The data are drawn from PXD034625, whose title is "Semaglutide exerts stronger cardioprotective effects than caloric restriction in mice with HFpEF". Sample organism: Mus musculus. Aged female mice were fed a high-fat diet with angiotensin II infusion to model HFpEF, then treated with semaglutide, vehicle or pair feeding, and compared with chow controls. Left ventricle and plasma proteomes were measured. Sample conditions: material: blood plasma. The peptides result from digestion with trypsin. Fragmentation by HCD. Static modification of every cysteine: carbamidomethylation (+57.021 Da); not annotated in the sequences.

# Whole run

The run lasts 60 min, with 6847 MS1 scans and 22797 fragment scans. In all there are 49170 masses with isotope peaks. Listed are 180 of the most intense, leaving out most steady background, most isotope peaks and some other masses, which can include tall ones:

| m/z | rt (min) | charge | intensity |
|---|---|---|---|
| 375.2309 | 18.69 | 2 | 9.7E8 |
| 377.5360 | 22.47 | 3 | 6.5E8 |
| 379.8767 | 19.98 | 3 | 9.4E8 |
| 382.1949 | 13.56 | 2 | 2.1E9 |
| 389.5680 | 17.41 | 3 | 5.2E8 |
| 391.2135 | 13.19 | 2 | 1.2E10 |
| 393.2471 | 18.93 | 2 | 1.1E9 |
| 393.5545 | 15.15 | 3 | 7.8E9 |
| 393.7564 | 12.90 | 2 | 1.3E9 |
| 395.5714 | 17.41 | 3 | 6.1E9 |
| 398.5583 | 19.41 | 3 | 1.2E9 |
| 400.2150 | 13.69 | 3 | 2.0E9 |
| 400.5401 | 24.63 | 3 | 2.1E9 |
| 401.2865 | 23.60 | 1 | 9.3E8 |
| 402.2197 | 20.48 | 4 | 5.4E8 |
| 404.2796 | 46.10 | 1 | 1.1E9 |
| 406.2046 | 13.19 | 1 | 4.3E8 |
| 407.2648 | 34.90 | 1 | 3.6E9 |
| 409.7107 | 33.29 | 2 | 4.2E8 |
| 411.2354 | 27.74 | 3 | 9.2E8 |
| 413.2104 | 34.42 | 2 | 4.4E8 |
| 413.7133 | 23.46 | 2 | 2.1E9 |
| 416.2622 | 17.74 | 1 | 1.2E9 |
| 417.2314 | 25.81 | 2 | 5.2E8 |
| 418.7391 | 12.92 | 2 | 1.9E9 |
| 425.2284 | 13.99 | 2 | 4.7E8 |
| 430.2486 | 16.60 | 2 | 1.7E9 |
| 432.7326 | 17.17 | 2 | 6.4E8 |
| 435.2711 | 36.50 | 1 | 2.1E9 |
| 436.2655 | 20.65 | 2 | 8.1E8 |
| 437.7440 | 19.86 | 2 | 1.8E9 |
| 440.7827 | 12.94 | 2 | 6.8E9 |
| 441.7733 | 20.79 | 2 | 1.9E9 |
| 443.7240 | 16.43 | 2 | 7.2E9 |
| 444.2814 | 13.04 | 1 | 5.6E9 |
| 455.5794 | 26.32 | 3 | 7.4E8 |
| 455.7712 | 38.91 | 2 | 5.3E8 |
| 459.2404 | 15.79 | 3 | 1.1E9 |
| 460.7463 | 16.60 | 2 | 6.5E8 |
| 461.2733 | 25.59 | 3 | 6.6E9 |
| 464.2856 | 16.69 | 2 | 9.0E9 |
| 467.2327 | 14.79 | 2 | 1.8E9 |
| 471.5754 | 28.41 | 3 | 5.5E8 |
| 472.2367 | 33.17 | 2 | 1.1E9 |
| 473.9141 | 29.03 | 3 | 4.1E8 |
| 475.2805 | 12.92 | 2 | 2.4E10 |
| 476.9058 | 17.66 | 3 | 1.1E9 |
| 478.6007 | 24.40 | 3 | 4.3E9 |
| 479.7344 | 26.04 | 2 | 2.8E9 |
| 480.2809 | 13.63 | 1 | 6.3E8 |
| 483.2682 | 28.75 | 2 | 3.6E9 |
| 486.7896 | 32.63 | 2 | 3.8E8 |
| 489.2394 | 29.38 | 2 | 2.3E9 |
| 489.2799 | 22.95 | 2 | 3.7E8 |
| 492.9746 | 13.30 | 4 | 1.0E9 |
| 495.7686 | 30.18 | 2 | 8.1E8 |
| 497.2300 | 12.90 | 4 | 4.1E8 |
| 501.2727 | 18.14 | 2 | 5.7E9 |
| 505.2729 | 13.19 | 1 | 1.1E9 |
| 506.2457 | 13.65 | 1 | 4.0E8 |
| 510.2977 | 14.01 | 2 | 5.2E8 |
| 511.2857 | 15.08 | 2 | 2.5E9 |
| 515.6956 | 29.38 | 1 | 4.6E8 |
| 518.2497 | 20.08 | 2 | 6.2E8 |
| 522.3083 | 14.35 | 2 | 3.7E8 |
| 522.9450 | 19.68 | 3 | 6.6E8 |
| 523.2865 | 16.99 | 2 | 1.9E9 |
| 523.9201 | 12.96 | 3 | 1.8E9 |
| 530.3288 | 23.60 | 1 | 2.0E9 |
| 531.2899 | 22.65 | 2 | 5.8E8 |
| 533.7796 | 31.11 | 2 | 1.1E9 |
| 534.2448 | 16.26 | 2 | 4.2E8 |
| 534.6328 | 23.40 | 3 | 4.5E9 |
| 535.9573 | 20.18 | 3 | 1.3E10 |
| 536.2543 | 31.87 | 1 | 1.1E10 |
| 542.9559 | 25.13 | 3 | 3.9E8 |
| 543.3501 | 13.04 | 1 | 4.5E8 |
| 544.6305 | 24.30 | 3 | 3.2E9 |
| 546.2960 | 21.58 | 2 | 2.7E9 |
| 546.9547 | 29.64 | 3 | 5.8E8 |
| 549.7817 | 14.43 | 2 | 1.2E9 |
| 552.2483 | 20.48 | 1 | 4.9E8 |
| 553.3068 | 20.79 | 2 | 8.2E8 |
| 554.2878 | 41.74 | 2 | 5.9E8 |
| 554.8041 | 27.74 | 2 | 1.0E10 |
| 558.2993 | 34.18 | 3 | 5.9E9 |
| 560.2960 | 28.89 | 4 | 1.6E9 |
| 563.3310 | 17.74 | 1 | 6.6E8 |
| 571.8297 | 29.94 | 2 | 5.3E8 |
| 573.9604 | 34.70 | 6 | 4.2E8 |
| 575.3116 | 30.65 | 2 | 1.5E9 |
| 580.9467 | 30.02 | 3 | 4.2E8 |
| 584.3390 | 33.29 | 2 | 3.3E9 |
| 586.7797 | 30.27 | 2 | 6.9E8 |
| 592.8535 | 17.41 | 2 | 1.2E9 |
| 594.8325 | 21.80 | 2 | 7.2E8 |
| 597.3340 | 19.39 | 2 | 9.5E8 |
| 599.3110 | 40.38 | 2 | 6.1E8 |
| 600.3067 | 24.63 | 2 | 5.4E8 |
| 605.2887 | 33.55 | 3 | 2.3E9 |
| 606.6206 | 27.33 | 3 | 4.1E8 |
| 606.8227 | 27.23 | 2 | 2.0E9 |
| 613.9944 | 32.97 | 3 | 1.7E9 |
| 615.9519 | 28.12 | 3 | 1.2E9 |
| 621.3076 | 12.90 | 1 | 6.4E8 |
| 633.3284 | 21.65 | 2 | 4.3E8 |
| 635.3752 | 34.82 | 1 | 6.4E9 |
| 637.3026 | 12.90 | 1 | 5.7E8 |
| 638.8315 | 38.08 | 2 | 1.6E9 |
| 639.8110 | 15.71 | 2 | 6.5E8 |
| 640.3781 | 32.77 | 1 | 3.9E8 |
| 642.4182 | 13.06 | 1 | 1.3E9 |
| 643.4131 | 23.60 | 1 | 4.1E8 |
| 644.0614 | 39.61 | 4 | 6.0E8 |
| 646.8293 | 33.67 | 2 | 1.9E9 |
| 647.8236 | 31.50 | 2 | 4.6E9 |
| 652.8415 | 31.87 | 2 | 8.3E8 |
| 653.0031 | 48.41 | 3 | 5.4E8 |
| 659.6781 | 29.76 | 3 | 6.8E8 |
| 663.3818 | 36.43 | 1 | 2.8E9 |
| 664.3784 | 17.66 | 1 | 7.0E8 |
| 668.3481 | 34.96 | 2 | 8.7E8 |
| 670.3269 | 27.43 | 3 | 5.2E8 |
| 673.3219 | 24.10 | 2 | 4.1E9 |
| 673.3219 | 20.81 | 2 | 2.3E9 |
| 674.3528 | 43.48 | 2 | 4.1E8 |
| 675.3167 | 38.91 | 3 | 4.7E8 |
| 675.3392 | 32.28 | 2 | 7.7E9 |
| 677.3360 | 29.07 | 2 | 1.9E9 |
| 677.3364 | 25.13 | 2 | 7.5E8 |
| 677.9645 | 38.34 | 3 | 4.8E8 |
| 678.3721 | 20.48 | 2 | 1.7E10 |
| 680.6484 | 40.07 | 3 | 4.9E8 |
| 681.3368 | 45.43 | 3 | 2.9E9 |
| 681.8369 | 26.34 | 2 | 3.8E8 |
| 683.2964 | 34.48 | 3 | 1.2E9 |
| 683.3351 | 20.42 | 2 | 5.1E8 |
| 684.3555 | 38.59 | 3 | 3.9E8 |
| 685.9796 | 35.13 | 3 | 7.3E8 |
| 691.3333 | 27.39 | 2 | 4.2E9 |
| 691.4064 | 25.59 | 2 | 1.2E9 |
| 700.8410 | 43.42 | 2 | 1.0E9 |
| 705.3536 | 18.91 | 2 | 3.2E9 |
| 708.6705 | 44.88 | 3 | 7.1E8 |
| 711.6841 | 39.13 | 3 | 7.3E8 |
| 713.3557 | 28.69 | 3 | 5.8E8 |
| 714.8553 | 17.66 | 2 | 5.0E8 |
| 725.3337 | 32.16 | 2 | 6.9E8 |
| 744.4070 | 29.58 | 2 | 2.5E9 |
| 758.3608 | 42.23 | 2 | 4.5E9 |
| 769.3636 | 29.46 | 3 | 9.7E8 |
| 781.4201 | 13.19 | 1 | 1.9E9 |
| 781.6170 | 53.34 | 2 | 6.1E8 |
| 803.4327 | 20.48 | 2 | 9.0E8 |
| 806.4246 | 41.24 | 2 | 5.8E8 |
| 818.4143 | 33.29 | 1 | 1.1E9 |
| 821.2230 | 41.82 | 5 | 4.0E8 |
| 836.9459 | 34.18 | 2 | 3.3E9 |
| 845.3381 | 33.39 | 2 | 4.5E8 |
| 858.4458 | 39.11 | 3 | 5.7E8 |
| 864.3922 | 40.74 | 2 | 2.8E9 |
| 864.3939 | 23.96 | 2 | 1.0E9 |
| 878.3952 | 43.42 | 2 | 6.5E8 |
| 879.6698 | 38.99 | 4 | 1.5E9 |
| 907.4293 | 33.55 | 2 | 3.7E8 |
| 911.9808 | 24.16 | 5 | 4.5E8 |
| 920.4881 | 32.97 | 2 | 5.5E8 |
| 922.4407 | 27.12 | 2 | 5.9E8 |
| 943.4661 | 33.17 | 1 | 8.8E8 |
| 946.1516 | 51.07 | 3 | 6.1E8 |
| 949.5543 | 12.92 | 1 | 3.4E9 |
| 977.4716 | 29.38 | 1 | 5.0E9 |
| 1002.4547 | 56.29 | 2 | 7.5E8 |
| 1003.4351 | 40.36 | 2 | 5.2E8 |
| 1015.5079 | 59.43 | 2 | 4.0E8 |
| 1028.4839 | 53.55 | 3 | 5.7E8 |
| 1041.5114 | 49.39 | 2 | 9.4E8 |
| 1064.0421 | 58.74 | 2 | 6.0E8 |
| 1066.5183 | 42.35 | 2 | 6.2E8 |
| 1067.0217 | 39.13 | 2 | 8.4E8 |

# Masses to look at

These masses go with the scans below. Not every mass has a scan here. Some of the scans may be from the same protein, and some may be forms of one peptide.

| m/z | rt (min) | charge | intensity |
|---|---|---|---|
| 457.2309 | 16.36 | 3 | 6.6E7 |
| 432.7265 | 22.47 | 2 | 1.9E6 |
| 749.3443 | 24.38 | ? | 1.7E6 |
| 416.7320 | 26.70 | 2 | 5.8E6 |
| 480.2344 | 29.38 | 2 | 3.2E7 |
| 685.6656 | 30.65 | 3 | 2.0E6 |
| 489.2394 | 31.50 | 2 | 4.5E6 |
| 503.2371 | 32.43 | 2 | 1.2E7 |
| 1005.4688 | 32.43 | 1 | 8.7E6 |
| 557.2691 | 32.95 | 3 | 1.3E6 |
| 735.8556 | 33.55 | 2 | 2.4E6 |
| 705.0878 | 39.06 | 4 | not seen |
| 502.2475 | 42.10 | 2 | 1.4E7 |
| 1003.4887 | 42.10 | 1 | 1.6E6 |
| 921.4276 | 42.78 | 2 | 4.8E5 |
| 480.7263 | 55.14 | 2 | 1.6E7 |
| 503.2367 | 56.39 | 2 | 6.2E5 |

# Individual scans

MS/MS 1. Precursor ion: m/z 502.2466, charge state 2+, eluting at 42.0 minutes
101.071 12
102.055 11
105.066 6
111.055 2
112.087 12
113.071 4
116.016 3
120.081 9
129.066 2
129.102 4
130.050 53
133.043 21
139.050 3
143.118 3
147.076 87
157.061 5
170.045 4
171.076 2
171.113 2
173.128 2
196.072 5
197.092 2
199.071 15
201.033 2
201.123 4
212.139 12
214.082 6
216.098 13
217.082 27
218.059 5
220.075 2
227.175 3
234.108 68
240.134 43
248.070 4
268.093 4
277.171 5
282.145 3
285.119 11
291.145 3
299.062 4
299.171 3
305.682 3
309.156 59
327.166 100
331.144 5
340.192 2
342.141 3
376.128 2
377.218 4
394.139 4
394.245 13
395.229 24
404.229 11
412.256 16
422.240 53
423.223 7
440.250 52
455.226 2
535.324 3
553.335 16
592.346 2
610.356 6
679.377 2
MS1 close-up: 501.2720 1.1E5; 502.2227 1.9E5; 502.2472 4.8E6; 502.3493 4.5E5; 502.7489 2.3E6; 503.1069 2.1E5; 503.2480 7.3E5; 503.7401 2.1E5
Proposed peptides:
#1 [+26.0157]-VNSILGCSQ (90%)
Explained peaks:
m/z 327.166: b3+
m/z 147.076: y1+
m/z 234.108: y2+
m/z 309.156: b3-H2O+
m/z 422.240: b4-H2O+
m/z 130.050: y1-NH3+
m/z 440.250: b4+
m/z 240.134: b2+
m/z 217.082: y2-NH3+
m/z 133.043: immonium C(cam)
m/z 412.256: a4+
m/z 553.335: b5+
m/z 216.098: y2-H2O+
m/z 212.139: a2+
m/z 101.071: immonium Q
m/z 423.223: b4-NH3+
m/z 610.356: b6+
m/z 218.059: internal-GC
m/z 331.144: internal-LGC
m/z 201.123: internal-SI
m/z 248.070: internal-CS
m/z 394.139: y3+
m/z 299.171: a3+
m/z 535.324: b5-H2O+
m/z 227.175: internal-IL
m/z 143.118: internal-LG-CO
m/z 129.066: y1-H2O+
m/z 171.113: internal-LG
m/z 220.075: internal-CS-CO
m/z 173.128: internal-SI-CO
m/z 376.128: y3-H2O+
m/z 592.346: b6-H2O+

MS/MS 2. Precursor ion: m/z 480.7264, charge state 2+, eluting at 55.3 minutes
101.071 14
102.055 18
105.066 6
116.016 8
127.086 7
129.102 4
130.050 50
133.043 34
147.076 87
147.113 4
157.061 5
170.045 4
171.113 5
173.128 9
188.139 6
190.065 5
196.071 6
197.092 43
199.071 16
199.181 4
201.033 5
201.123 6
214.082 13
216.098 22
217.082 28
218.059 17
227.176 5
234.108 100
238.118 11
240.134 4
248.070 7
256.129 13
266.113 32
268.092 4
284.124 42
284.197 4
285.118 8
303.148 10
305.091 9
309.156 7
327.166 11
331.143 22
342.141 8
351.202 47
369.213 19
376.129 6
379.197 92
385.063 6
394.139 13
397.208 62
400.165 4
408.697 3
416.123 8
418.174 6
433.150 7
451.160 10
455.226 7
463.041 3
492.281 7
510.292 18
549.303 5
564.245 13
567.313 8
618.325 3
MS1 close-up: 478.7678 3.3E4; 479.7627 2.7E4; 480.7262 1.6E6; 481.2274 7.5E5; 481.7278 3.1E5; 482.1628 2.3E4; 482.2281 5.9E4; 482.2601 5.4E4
Against scan 1, the neutral mass is about 43.04 Da lighter. Shared peaks include scan 1's y1+, y2+ and y3+. Moved by the same mass: that scan's b2+ to 197.092, b3+ to 284.124, b4+ to 397.208, b5+ to 510.292, b6+ to 567.313.
Proposed peptides:
#1 VN[-17.0265]SILGCSQ (75%)
Explained peaks:
m/z 234.108: y2+
m/z 379.197: b4-H2O+
m/z 147.076: y1+
m/z 397.208: b4+
m/z 130.050: y1-NH3+
m/z 197.092: b2+
m/z 284.124: b3+
m/z 133.043: immonium C(cam)
m/z 266.113: b3-H2O+
m/z 217.082: y2-NH3+
m/z 331.143: internal-LGC
m/z 216.098: y2-H2O+
m/z 369.213: a4+
m/z 510.292: b5+
m/z 218.059: internal-GC
m/z 101.071: immonium Q
m/z 256.129: a3+
m/z 394.139: y3+
m/z 564.245: y5+
m/z 451.160: y4+
m/z 305.091: internal-GCS
m/z 173.128: internal-SI-CO
m/z 567.313: b6+
m/z 248.070: internal-CS
m/z 433.150: y4-H2O+
m/z 492.281: b5-H2O+
m/z 201.123: internal-SI
m/z 376.129: y3-H2O+
m/z 418.174: internal-LGCS
m/z 549.303: b6-H2O+
m/z 227.176: internal-IL
m/z 190.065: internal-GC-CO
m/z 171.113: internal-LG
m/z 199.181: internal-IL-CO
m/z 284.197: internal-ILG

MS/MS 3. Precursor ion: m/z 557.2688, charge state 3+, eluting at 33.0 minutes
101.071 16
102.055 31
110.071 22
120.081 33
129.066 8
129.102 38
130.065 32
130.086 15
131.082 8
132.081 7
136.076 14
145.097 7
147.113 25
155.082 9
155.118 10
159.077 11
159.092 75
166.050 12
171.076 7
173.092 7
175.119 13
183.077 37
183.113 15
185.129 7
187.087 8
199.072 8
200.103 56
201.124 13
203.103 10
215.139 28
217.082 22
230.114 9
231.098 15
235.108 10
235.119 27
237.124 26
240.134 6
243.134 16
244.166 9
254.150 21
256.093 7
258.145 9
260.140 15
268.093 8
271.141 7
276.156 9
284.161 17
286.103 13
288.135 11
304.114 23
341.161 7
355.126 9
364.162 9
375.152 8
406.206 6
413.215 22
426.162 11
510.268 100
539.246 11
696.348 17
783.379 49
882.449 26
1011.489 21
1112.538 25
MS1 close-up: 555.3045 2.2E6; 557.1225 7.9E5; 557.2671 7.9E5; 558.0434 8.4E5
Proposed peptides:
#1 AQATWTEVSWPHEK (99%)
Explained peaks:
m/z 510.268: y4+
m/z 159.092: immonium W
m/z 200.103: b2+
m/z 783.379: y6+
m/z 129.102: y1-H2O+
m/z 183.077: b2-NH3+
m/z 102.055: immonium E
m/z 235.119: internal-PH
m/z 882.449: y7+
m/z 1112.538: y9+
m/z 147.113: y1+
m/z 110.071: immonium H
m/z 413.215: y3+
m/z 1011.489: y8+
m/z 696.348: y5+
m/z 101.071: immonium Q
m/z 130.086: y1-NH3+
m/z 231.098: internal-TE
m/z 260.140: internal-TW-CO
m/z 288.135: internal-TW
m/z 203.103: internal-TE-CO
m/z 276.156: y2+
m/z 364.162: internal-PHE
m/z 155.082: internal-AT-H2O
m/z 258.145: y2-H2O+
m/z 271.141: b3+
m/z 173.092: internal-AT
m/z 145.097: internal-AT-CO

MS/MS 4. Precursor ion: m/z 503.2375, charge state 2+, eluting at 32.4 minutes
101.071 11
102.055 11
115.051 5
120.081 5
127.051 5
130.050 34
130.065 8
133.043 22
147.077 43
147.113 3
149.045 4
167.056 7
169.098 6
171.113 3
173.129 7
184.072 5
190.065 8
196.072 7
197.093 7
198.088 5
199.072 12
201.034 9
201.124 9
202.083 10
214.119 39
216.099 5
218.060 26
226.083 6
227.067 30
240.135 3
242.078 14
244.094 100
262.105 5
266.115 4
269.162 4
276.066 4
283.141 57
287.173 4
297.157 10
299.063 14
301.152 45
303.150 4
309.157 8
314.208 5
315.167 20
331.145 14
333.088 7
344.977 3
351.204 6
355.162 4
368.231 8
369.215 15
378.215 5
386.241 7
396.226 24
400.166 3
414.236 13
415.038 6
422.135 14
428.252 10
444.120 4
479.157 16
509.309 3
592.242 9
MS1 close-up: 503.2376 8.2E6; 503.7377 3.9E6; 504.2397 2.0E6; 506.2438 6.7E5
Proposed peptides:
#1 VNSILGCS[+27.9949]Q (90%)
Explained peaks:
m/z 244.094: y2-H2O+
m/z 283.141: b3-H2O+
m/z 301.152: b3+
m/z 147.077: y1+
m/z 214.119: b2+
m/z 130.050: y1-NH3+
m/z 218.060: internal-GC
m/z 396.226: b4-H2O+
m/z 133.043: immonium C(cam)
m/z 315.167: internal-NSI
m/z 479.157: y4+
m/z 331.145: internal-LGC
m/z 422.135: y3+
m/z 414.236: b4+
m/z 101.071: immonium Q
m/z 428.252: internal-NSIL
m/z 202.083: internal-NS
m/z 297.157: internal-NSI-H2O
m/z 592.242: y5+
m/z 201.124: internal-SI
m/z 190.065: internal-GC-CO
m/z 197.093: b2-NH3+
m/z 386.241: a4+
m/z 173.129: internal-SI-CO
m/z 333.088: internal-GCS[+27.9949]
m/z 314.208: internal-SIL
m/z 184.072: internal-NS-H2O
m/z 262.105: y2+
m/z 276.066: internal-CS[+27.9949]
m/z 509.309: b5-H2O+
m/z 171.113: internal-LG

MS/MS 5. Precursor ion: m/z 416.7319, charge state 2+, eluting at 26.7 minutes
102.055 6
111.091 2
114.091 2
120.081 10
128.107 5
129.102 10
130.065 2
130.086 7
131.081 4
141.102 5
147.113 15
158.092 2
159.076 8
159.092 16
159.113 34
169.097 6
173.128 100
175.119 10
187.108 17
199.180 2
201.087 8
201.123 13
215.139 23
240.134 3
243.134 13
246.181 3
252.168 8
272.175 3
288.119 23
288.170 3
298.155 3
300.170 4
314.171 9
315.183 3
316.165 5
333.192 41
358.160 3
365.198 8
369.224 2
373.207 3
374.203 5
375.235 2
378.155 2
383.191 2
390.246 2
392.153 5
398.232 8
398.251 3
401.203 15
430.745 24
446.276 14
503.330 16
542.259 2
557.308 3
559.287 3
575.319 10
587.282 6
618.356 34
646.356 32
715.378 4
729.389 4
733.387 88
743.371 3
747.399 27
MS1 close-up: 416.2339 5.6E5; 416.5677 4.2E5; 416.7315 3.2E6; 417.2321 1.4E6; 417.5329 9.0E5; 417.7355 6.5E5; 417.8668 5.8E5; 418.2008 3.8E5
Proposed peptides:
#1 VSAELWK (60%)
#2 VSAEIWK (35%)
Explained peaks (best match):
m/z 733.387: y6+
m/z 333.192: y2+
m/z 159.113: a2+
m/z 646.356: y5+
m/z 288.119: internal-SAE
m/z 187.108: b2+
m/z 159.092: immonium W
m/z 401.203: internal-SAEL
m/z 147.113: y1+
m/z 446.276: y3+
m/z 129.102: y1-H2O+
m/z 575.319: y4+
m/z 314.171: internal-AEL
m/z 130.086: y1-NH3+
m/z 102.055: immonium E
m/z 169.097: b2-H2O+
m/z 316.165: y2-NH3+
m/z 715.378: y6-H2O+
m/z 557.308: y4-H2O+
m/z 240.134: b3-H2O+
m/z 315.183: y2-H2O+

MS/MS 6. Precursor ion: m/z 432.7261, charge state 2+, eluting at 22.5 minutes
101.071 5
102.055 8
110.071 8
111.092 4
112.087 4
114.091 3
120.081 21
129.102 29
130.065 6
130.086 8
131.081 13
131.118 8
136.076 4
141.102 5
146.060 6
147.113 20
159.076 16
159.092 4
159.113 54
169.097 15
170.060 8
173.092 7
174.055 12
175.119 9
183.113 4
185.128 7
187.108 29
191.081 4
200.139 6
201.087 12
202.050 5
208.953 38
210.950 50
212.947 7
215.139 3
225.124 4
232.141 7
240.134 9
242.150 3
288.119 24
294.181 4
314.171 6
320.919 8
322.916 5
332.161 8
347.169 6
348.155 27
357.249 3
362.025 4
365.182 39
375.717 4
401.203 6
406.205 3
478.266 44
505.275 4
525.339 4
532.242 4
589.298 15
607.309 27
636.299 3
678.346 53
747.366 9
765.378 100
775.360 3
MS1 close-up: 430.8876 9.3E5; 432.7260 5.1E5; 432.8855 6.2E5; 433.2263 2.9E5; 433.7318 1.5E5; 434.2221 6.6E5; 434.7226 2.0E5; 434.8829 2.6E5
Proposed peptides:
#1 VSAEIW[+31.9898]K (45%)
#2 VSAELW[+31.9898]K (45%)
Explained peaks (best match):
m/z 765.378: y6+
m/z 159.113: a2+
m/z 678.346: y5+
m/z 478.266: y3+
m/z 365.182: y2+
m/z 129.102: y1-H2O+
m/z 187.108: b2+
m/z 348.155: y2-NH3+
m/z 607.309: y4+
m/z 288.119: internal-SAE
m/z 147.113: y1+
m/z 159.076: internal-SA
m/z 169.097: b2-H2O+
m/z 589.298: y4-H2O+
m/z 131.081: internal-SA-CO
m/z 201.087: internal-AE
m/z 240.134: b3-H2O+
m/z 747.366: y6-H2O+
m/z 130.086: y1-NH3+
m/z 102.055: immonium E
m/z 332.161: internal-IW[+31.9898]
m/z 173.092: internal-AE-CO
m/z 401.203: internal-SAEI
m/z 347.169: y2-H2O+
m/z 314.171: internal-AEI
m/z 159.092: immonium W
m/z 532.242: internal-AEIW[+31.9898]

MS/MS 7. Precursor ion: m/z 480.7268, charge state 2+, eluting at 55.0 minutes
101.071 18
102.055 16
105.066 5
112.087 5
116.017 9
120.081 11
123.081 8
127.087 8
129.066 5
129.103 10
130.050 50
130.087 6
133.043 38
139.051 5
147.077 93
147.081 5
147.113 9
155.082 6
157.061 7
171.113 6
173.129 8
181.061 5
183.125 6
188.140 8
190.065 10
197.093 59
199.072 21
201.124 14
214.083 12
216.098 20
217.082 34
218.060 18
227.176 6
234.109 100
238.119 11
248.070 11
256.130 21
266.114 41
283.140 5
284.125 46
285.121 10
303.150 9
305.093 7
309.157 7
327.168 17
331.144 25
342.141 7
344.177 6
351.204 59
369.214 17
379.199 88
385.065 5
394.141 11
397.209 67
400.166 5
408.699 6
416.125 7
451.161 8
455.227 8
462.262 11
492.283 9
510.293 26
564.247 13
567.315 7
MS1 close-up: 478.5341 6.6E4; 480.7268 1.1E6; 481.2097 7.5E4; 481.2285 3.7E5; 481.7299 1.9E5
Compared with scan 1, the neutral mass is about 43.04 Da lighter. The peaks in common include scan 1's y1+, y2+ and y3+. Shifted by that mass: scan 1's b2+ to 197.093, b3+ to 284.125, b4+ to 397.209, b5+ to 510.293, b6+ to 567.315.
Proposed peptides:
#1 VN[-17.0265]SILGCSQ (75%)
Explained peaks:
m/z 234.109: y2+
m/z 147.077: y1+
m/z 379.199: b4-H2O+
m/z 397.209: b4+
m/z 197.093: b2+
m/z 130.050: y1-NH3+
m/z 284.125: b3+
m/z 266.114: b3-H2O+
m/z 133.043: immonium C(cam)
m/z 217.082: y2-NH3+
m/z 510.293: b5+
m/z 331.144: internal-LGC
m/z 256.130: a3+
m/z 216.098: y2-H2O+
m/z 101.071: immonium Q
m/z 218.060: internal-GC
m/z 369.214: a4+
m/z 201.124: internal-SI
m/z 564.247: y5+
m/z 394.141: y3+
m/z 248.070: internal-CS
m/z 190.065: internal-GC-CO
m/z 492.283: b5-H2O+
m/z 451.161: y4+
m/z 173.129: internal-SI-CO
m/z 305.093: internal-GCS
m/z 567.315: b6+
m/z 171.113: internal-LG
m/z 227.176: internal-IL
m/z 129.066: y1-H2O+

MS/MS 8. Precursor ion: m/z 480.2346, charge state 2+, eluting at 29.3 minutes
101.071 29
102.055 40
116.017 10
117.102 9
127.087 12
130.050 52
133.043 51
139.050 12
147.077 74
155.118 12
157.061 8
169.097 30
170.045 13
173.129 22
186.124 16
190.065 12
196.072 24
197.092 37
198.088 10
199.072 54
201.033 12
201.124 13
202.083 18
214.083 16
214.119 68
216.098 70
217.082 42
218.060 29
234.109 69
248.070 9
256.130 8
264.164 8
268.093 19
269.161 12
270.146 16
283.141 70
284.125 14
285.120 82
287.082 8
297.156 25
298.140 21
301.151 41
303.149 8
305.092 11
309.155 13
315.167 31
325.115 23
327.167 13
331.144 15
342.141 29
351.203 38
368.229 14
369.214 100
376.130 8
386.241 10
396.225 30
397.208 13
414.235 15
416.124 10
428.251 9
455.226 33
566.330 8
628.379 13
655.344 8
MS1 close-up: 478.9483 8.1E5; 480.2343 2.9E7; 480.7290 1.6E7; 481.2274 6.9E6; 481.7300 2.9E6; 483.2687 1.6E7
Proposed peptides: unidentified

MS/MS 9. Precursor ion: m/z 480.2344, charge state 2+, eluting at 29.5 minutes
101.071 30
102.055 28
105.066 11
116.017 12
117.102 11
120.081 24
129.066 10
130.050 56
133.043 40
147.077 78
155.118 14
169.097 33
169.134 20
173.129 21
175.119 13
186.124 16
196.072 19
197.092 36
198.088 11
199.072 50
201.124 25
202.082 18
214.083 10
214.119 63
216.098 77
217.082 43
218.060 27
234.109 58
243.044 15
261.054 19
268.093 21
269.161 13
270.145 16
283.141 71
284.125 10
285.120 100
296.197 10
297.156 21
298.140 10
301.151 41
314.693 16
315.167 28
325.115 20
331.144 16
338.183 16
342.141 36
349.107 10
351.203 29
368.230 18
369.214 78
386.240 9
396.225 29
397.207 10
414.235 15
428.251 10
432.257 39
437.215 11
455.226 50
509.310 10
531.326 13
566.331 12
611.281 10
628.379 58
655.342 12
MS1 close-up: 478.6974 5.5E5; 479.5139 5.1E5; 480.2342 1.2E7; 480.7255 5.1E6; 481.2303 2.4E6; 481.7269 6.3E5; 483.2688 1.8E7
Proposed peptides: no reliable match

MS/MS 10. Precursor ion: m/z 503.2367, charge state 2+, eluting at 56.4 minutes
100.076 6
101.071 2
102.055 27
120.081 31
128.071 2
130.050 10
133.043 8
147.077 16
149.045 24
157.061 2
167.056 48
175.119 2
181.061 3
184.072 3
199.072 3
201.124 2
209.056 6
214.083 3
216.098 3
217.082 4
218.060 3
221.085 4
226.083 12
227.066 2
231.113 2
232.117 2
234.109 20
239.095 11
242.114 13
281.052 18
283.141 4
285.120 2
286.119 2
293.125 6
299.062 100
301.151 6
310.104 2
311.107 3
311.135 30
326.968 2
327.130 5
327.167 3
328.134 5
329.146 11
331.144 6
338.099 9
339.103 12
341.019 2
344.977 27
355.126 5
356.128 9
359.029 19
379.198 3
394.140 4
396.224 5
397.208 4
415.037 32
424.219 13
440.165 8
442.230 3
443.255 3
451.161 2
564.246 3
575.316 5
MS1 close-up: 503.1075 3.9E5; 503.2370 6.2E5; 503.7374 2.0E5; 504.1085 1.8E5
Against scan 1, this peptide measures about 1.98 Da heavier. The peaks in common include that scan's y1+, y2+ and y3+. Moved by the same mass: that scan's b2+ to 242.114, b3+ to 329.146, b4+ to 442.230.
Proposed peptides:
#1 [+27.9949]-VNSILGCSQ (85%)
Explained peaks:
m/z 311.135: b3-H2O+
m/z 234.109: y2+
m/z 147.077: y1+
m/z 242.114: b2+
m/z 424.219: b4-H2O+
m/z 329.146: b3+
m/z 130.050: y1-NH3+
m/z 133.043: immonium C(cam)
m/z 301.151: a3+
m/z 331.144: internal-LGC
m/z 100.076: a1+
m/z 217.082: y2-NH3+
m/z 394.140: y3+
m/z 564.246: y5+
m/z 216.098: y2-H2O+
m/z 442.230: b4+
m/z 128.071: b1+
m/z 451.161: y4+
m/z 101.071: immonium Q

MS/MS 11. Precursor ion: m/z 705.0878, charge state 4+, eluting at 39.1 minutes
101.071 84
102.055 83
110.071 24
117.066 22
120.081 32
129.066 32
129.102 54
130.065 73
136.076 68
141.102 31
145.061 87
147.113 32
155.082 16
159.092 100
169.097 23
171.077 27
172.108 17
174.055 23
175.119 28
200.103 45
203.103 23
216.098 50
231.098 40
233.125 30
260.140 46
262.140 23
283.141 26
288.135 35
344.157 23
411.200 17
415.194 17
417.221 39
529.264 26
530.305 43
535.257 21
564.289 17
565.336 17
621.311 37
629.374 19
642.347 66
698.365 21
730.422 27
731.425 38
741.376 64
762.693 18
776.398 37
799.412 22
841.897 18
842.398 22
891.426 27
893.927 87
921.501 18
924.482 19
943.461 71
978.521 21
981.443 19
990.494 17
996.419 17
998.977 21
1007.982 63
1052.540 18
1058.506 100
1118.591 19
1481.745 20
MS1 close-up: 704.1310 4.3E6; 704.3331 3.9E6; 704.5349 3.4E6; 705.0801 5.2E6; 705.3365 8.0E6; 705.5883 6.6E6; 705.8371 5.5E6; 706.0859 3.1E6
Proposed peptides:
#1 SGAQATWTEVSW[+31.9898]PHEKVDGALCLDK (90%)
Explained peaks:
m/z 1058.506: y18++
m/z 159.092: immonium W
m/z 893.927: y15++
m/z 145.061: b2+
m/z 101.071: immonium Q
m/z 102.055: immonium E
m/z 943.461: y16++
m/z 741.376: y13++
m/z 1007.982: y17++
m/z 129.102: y1-H2O+
m/z 216.098: b3+
m/z 260.140: internal-TW-CO
m/z 200.103: internal-AQ
m/z 231.098: internal-TE
m/z 776.398: y7+
m/z 288.135: internal-TW
m/z 129.066: internal-GA
m/z 147.113: y1+
m/z 891.426: y8+
m/z 110.071: immonium H
m/z 344.157: b4+
m/z 203.103: internal-TE-CO
m/z 262.140: y2+
m/z 117.066: a2+
m/z 842.398: y14-NH3++ M+1
m/z 535.257: y4+
m/z 998.977: y17-H2O++
m/z 1481.745: y13+
m/z 1118.591: y10+
m/z 841.897: y14-NH3++
m/z 172.108: internal-AQ-CO
m/z 415.194: b5+
m/z 990.494: y9+

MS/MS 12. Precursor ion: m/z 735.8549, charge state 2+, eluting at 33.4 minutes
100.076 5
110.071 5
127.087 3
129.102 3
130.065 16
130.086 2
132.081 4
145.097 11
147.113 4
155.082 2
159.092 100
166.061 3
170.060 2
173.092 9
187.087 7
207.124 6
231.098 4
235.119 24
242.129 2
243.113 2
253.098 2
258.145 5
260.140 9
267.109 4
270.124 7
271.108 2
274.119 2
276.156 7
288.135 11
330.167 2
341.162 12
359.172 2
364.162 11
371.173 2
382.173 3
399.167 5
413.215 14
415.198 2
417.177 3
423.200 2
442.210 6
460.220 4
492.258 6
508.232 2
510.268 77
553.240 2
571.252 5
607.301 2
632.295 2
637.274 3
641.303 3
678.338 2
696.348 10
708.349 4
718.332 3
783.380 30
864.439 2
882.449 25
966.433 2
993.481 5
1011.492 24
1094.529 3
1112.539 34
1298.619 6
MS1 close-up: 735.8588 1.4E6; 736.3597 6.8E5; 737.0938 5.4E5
Against scan 3, this peptide measures about 199.09 Da lighter. Shared peaks include that scan's y2+, y3+, y4+, y5+, y6+, y7+, y8+ and y9+.
Proposed peptides:
#1 ATWTEVSWPHEK (99%)
Explained peaks:
m/z 159.092: immonium W
m/z 510.268: y4+
m/z 1112.539: y9+
m/z 783.380: y6+
m/z 882.449: y7+
m/z 1011.492: y8+
m/z 235.119: internal-PH
m/z 413.215: y3+
m/z 341.162: b3-H2O+
m/z 364.162: internal-PHE
m/z 288.135: internal-TW
m/z 145.097: a2+
m/z 696.348: y5+
m/z 260.140: internal-TW-CO
m/z 173.092: b2+
m/z 276.156: y2+
m/z 270.124: internal-TW-H2O
m/z 207.124: internal-PH-CO
m/z 492.258: y4-H2O+
m/z 442.210: b4-H2O+
m/z 1298.619: y10+
m/z 571.252: b5-H2O+
m/z 993.481: y8-H2O+
m/z 399.167: internal-WTE-H2O
m/z 110.071: immonium H
m/z 258.145: y2-H2O+
m/z 147.113: y1+
m/z 267.109: internal-HE
m/z 231.098: internal-TE
m/z 460.220: b4+
m/z 417.177: internal-WTE
m/z 129.102: y1-H2O+
m/z 641.303: y10-NH3++
m/z 1094.529: y9-H2O+
m/z 130.086: y1-NH3+
m/z 155.082: b2-H2O+
m/z 371.173: internal-SWP
m/z 359.172: b3+
m/z 678.338: y5-H2O+
m/z 274.119: internal-SW
m/z 508.232: internal-SWPH
m/z 330.167: internal-TEV
m/z 864.439: y7-H2O+

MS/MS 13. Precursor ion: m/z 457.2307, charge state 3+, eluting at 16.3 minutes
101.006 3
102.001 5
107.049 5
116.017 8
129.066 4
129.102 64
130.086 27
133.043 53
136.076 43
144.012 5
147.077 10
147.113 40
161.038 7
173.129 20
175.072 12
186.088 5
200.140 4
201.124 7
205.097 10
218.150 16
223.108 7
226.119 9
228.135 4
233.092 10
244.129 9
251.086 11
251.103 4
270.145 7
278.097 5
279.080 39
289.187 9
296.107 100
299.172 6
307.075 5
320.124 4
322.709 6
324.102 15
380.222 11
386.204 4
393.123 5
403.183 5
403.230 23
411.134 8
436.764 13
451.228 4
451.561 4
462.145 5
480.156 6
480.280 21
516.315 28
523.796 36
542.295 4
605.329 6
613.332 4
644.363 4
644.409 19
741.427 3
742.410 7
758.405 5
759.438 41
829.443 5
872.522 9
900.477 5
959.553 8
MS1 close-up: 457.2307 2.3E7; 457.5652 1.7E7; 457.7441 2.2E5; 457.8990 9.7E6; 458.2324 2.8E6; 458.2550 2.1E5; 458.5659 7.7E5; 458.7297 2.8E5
Proposed peptides:
#1 CYSSIDKLNAAK (99%)
Explained peaks:
m/z 296.107: a2+
m/z 129.102: y1-H2O+
m/z 133.043: a1+
m/z 136.076: immonium Y
m/z 759.438: y7+
m/z 147.113: y1+
m/z 523.796: y10++
m/z 516.315: y5+
m/z 130.086: y1-NH3+
m/z 403.230: y4+
m/z 480.280: y9++
m/z 644.409: y6+
m/z 218.150: y2+
m/z 324.102: b2+
m/z 436.764: y8++
m/z 175.072: internal-SS
m/z 380.222: y7++
m/z 147.077: internal-SS-CO
m/z 233.092: internal-YS-H2O
m/z 872.522: y8+
m/z 244.129: internal-DK
m/z 289.187: y3+
m/z 411.134: b3+
m/z 959.553: y9+
m/z 223.108: internal-YS-CO
m/z 201.124: y2-NH3+
m/z 742.410: y7-NH3+
m/z 322.709: y6++
m/z 299.172: internal-LNA
m/z 480.156: b4-H2O+
m/z 605.329: y11++
m/z 403.183: internal-SSID
m/z 393.123: b3-H2O+
m/z 186.088: internal-NA
m/z 451.561: parent-H2O+++ M+1
m/z 228.135: internal-LN
m/z 386.204: y4-NH3+
m/z 451.228: parent-H2O+++
m/z 200.140: y2-H2O+
m/z 251.103: internal-YS
m/z 741.427: y7-H2O+

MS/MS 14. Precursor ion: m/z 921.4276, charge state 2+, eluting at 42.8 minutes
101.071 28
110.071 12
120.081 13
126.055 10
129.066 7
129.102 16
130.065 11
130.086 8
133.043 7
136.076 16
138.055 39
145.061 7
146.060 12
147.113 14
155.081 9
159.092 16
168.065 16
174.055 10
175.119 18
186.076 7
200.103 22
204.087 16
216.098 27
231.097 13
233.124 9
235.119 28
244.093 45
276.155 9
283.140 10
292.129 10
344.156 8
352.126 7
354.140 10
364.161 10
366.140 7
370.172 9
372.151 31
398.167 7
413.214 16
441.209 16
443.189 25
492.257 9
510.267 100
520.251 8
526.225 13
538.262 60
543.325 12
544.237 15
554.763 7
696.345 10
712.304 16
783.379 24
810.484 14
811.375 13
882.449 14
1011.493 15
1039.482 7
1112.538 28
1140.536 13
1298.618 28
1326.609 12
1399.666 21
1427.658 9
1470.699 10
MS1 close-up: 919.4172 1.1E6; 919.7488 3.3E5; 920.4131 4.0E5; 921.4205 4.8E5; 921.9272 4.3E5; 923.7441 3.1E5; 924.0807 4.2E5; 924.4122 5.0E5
Relative to scan 3, this peptide measures about 172.06 Da heavier. Shared peaks include that scan's y2+, y3+, y4+, y5+, y6+, y7+, y8+ and y9+. Shifted by that mass: scan 3's b2+ to 372.151 (b4+ here), b3+ to 443.189 (b5+ here).
Proposed peptides:
#1 [+27.9949]-SGAQATWTEVSWPHEK (70%)
#2 S[+27.9949]GAQATWTEVSWPHEK (10%)
Explained peaks (best match):
m/z 510.267: y4+
m/z 244.093: b3+
m/z 372.151: b4+
m/z 235.119: internal-PH
m/z 101.071: immonium Q
m/z 1298.618: y10+
m/z 1112.538: y9+
m/z 216.098: a3+
m/z 443.189: b5+
m/z 783.379: y6+
m/z 200.103: internal-AQ
m/z 1399.666: y11+
m/z 413.214: y3+
m/z 712.304: b7-H2O+
m/z 129.102: y1-H2O+
m/z 159.092: immonium W
m/z 544.237: b6+
m/z 1011.493: y8+
m/z 882.449: y7+
m/z 147.113: y1+
m/z 231.097: internal-TE
m/z 526.225: b6-H2O+
m/z 110.071: immonium H
m/z 1470.699: y12+
m/z 354.140: b4-H2O+
m/z 696.345: y5+
m/z 364.161: internal-PHE
m/z 276.155: y2+
m/z 492.257: y4-H2O+
m/z 344.156: a4+
m/z 130.086: y1-NH3+
m/z 145.061: a2+
m/z 129.066: internal-GA

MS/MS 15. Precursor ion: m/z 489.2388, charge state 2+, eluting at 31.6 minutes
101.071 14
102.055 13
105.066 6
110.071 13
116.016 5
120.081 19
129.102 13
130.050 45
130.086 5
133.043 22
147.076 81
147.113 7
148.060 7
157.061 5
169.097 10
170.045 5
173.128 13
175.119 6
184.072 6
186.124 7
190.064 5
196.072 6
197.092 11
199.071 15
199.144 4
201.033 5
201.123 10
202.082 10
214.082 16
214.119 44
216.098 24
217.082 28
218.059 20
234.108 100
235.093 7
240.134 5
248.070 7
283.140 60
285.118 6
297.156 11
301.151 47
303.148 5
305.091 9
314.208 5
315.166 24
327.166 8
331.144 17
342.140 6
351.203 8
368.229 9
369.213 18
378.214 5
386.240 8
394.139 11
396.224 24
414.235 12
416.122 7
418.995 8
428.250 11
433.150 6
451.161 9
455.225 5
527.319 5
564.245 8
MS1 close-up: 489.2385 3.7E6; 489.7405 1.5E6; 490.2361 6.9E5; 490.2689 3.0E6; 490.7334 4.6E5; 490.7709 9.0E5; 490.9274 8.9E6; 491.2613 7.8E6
Relative to scan 1, the neutral mass is about 26.02 Da lighter. Shared peaks include scan 1's y1+, y2+ and y3+. Shifted by that mass: that scan's b2+ to 214.119, b3+ to 301.151, b4+ to 414.235, b5+ to 527.319.
Proposed peptides:
#1 VNSILGCSQ (99%)
Explained peaks:
m/z 234.108: y2+
m/z 147.076: y1+
m/z 283.140: b3-H2O+
m/z 301.151: b3+
m/z 130.050: y1-NH3+
m/z 214.119: b2+
m/z 217.082: y2-NH3+
m/z 396.224: b4-H2O+
m/z 216.098: y2-H2O+
m/z 315.166: internal-NSI
m/z 133.043: immonium C(cam)
m/z 218.059: internal-GC
m/z 331.144: internal-LGC
m/z 101.071: immonium Q
m/z 173.128: internal-SI-CO
m/z 414.235: b4+
m/z 394.139: y3+
m/z 297.156: internal-NSI-H2O
m/z 197.092: b2-NH3+
m/z 428.250: internal-NSIL
m/z 201.123: internal-SI
m/z 202.082: internal-NS
m/z 305.091: internal-GCS
m/z 451.161: y4+
m/z 564.245: y5+
m/z 386.240: a4+
m/z 186.124: a2+
m/z 248.070: internal-CS
m/z 184.072: internal-NS-H2O
m/z 433.150: y4-H2O+
m/z 314.208: internal-SIL
m/z 190.064: internal-GC-CO
m/z 527.319: b5+

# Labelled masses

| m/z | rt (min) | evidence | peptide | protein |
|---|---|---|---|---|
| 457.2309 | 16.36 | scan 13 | CYSSIDKLNAAK | Hpx |
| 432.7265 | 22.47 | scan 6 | VSAEIW[+31.9898]K (I or L uncertain) | Ig-like domain-containing protein (Q9DCD9) |
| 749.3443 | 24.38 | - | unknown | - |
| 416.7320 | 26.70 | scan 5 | VSAELWK (I or L uncertain) | Ig-like domain-containing protein (Q9DCD9) |
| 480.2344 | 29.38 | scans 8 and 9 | unknown | - |
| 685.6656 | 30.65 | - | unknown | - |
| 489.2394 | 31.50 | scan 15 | VNSILGCSQ | Hpx |
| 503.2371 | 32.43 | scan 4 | VNSILGCS[+27.9949]Q | Hpx |
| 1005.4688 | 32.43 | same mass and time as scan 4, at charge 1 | VNSILGCS[+27.9949]Q | Hpx |
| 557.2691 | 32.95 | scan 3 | AQATWTEVSWPHEK | Hpx |
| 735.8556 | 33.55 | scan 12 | ATWTEVSWPHEK | Hpx |
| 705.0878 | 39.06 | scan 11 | SGAQATWTEVSW[+31.9898]PHEKVDGALCLDK | Hpx |
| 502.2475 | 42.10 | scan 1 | [+26.0157]-VNSILGCSQ | Hpx |
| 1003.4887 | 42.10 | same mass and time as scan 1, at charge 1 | [+26.0157]-VNSILGCSQ | Hpx |
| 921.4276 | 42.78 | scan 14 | [+27.9949]-SGAQATWTEVSWPHEK (uncertain) | Hpx, if the peptide is right |
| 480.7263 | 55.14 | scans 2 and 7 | VN[-17.0265]SILGCSQ (uncertain) | Hpx, if the peptide is right |
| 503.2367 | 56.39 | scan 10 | [+27.9949]-VNSILGCSQ | Hpx |

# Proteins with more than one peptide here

- Scans 1, 3, 4, 10, 11, 12, 13 and 15: 5 peptides of Hemopexin (Hpx, Q91X72). These scans cover residues 385-409, 433-444 and 452-460 of its 460 residues. Scans 2, 7 and 14 may belong here too.
- Scans 5 and 6: 2 peptides of Ig-like domain-containing protein (Q9DCD9). These scans cover residues 373-379 of its 426 residues.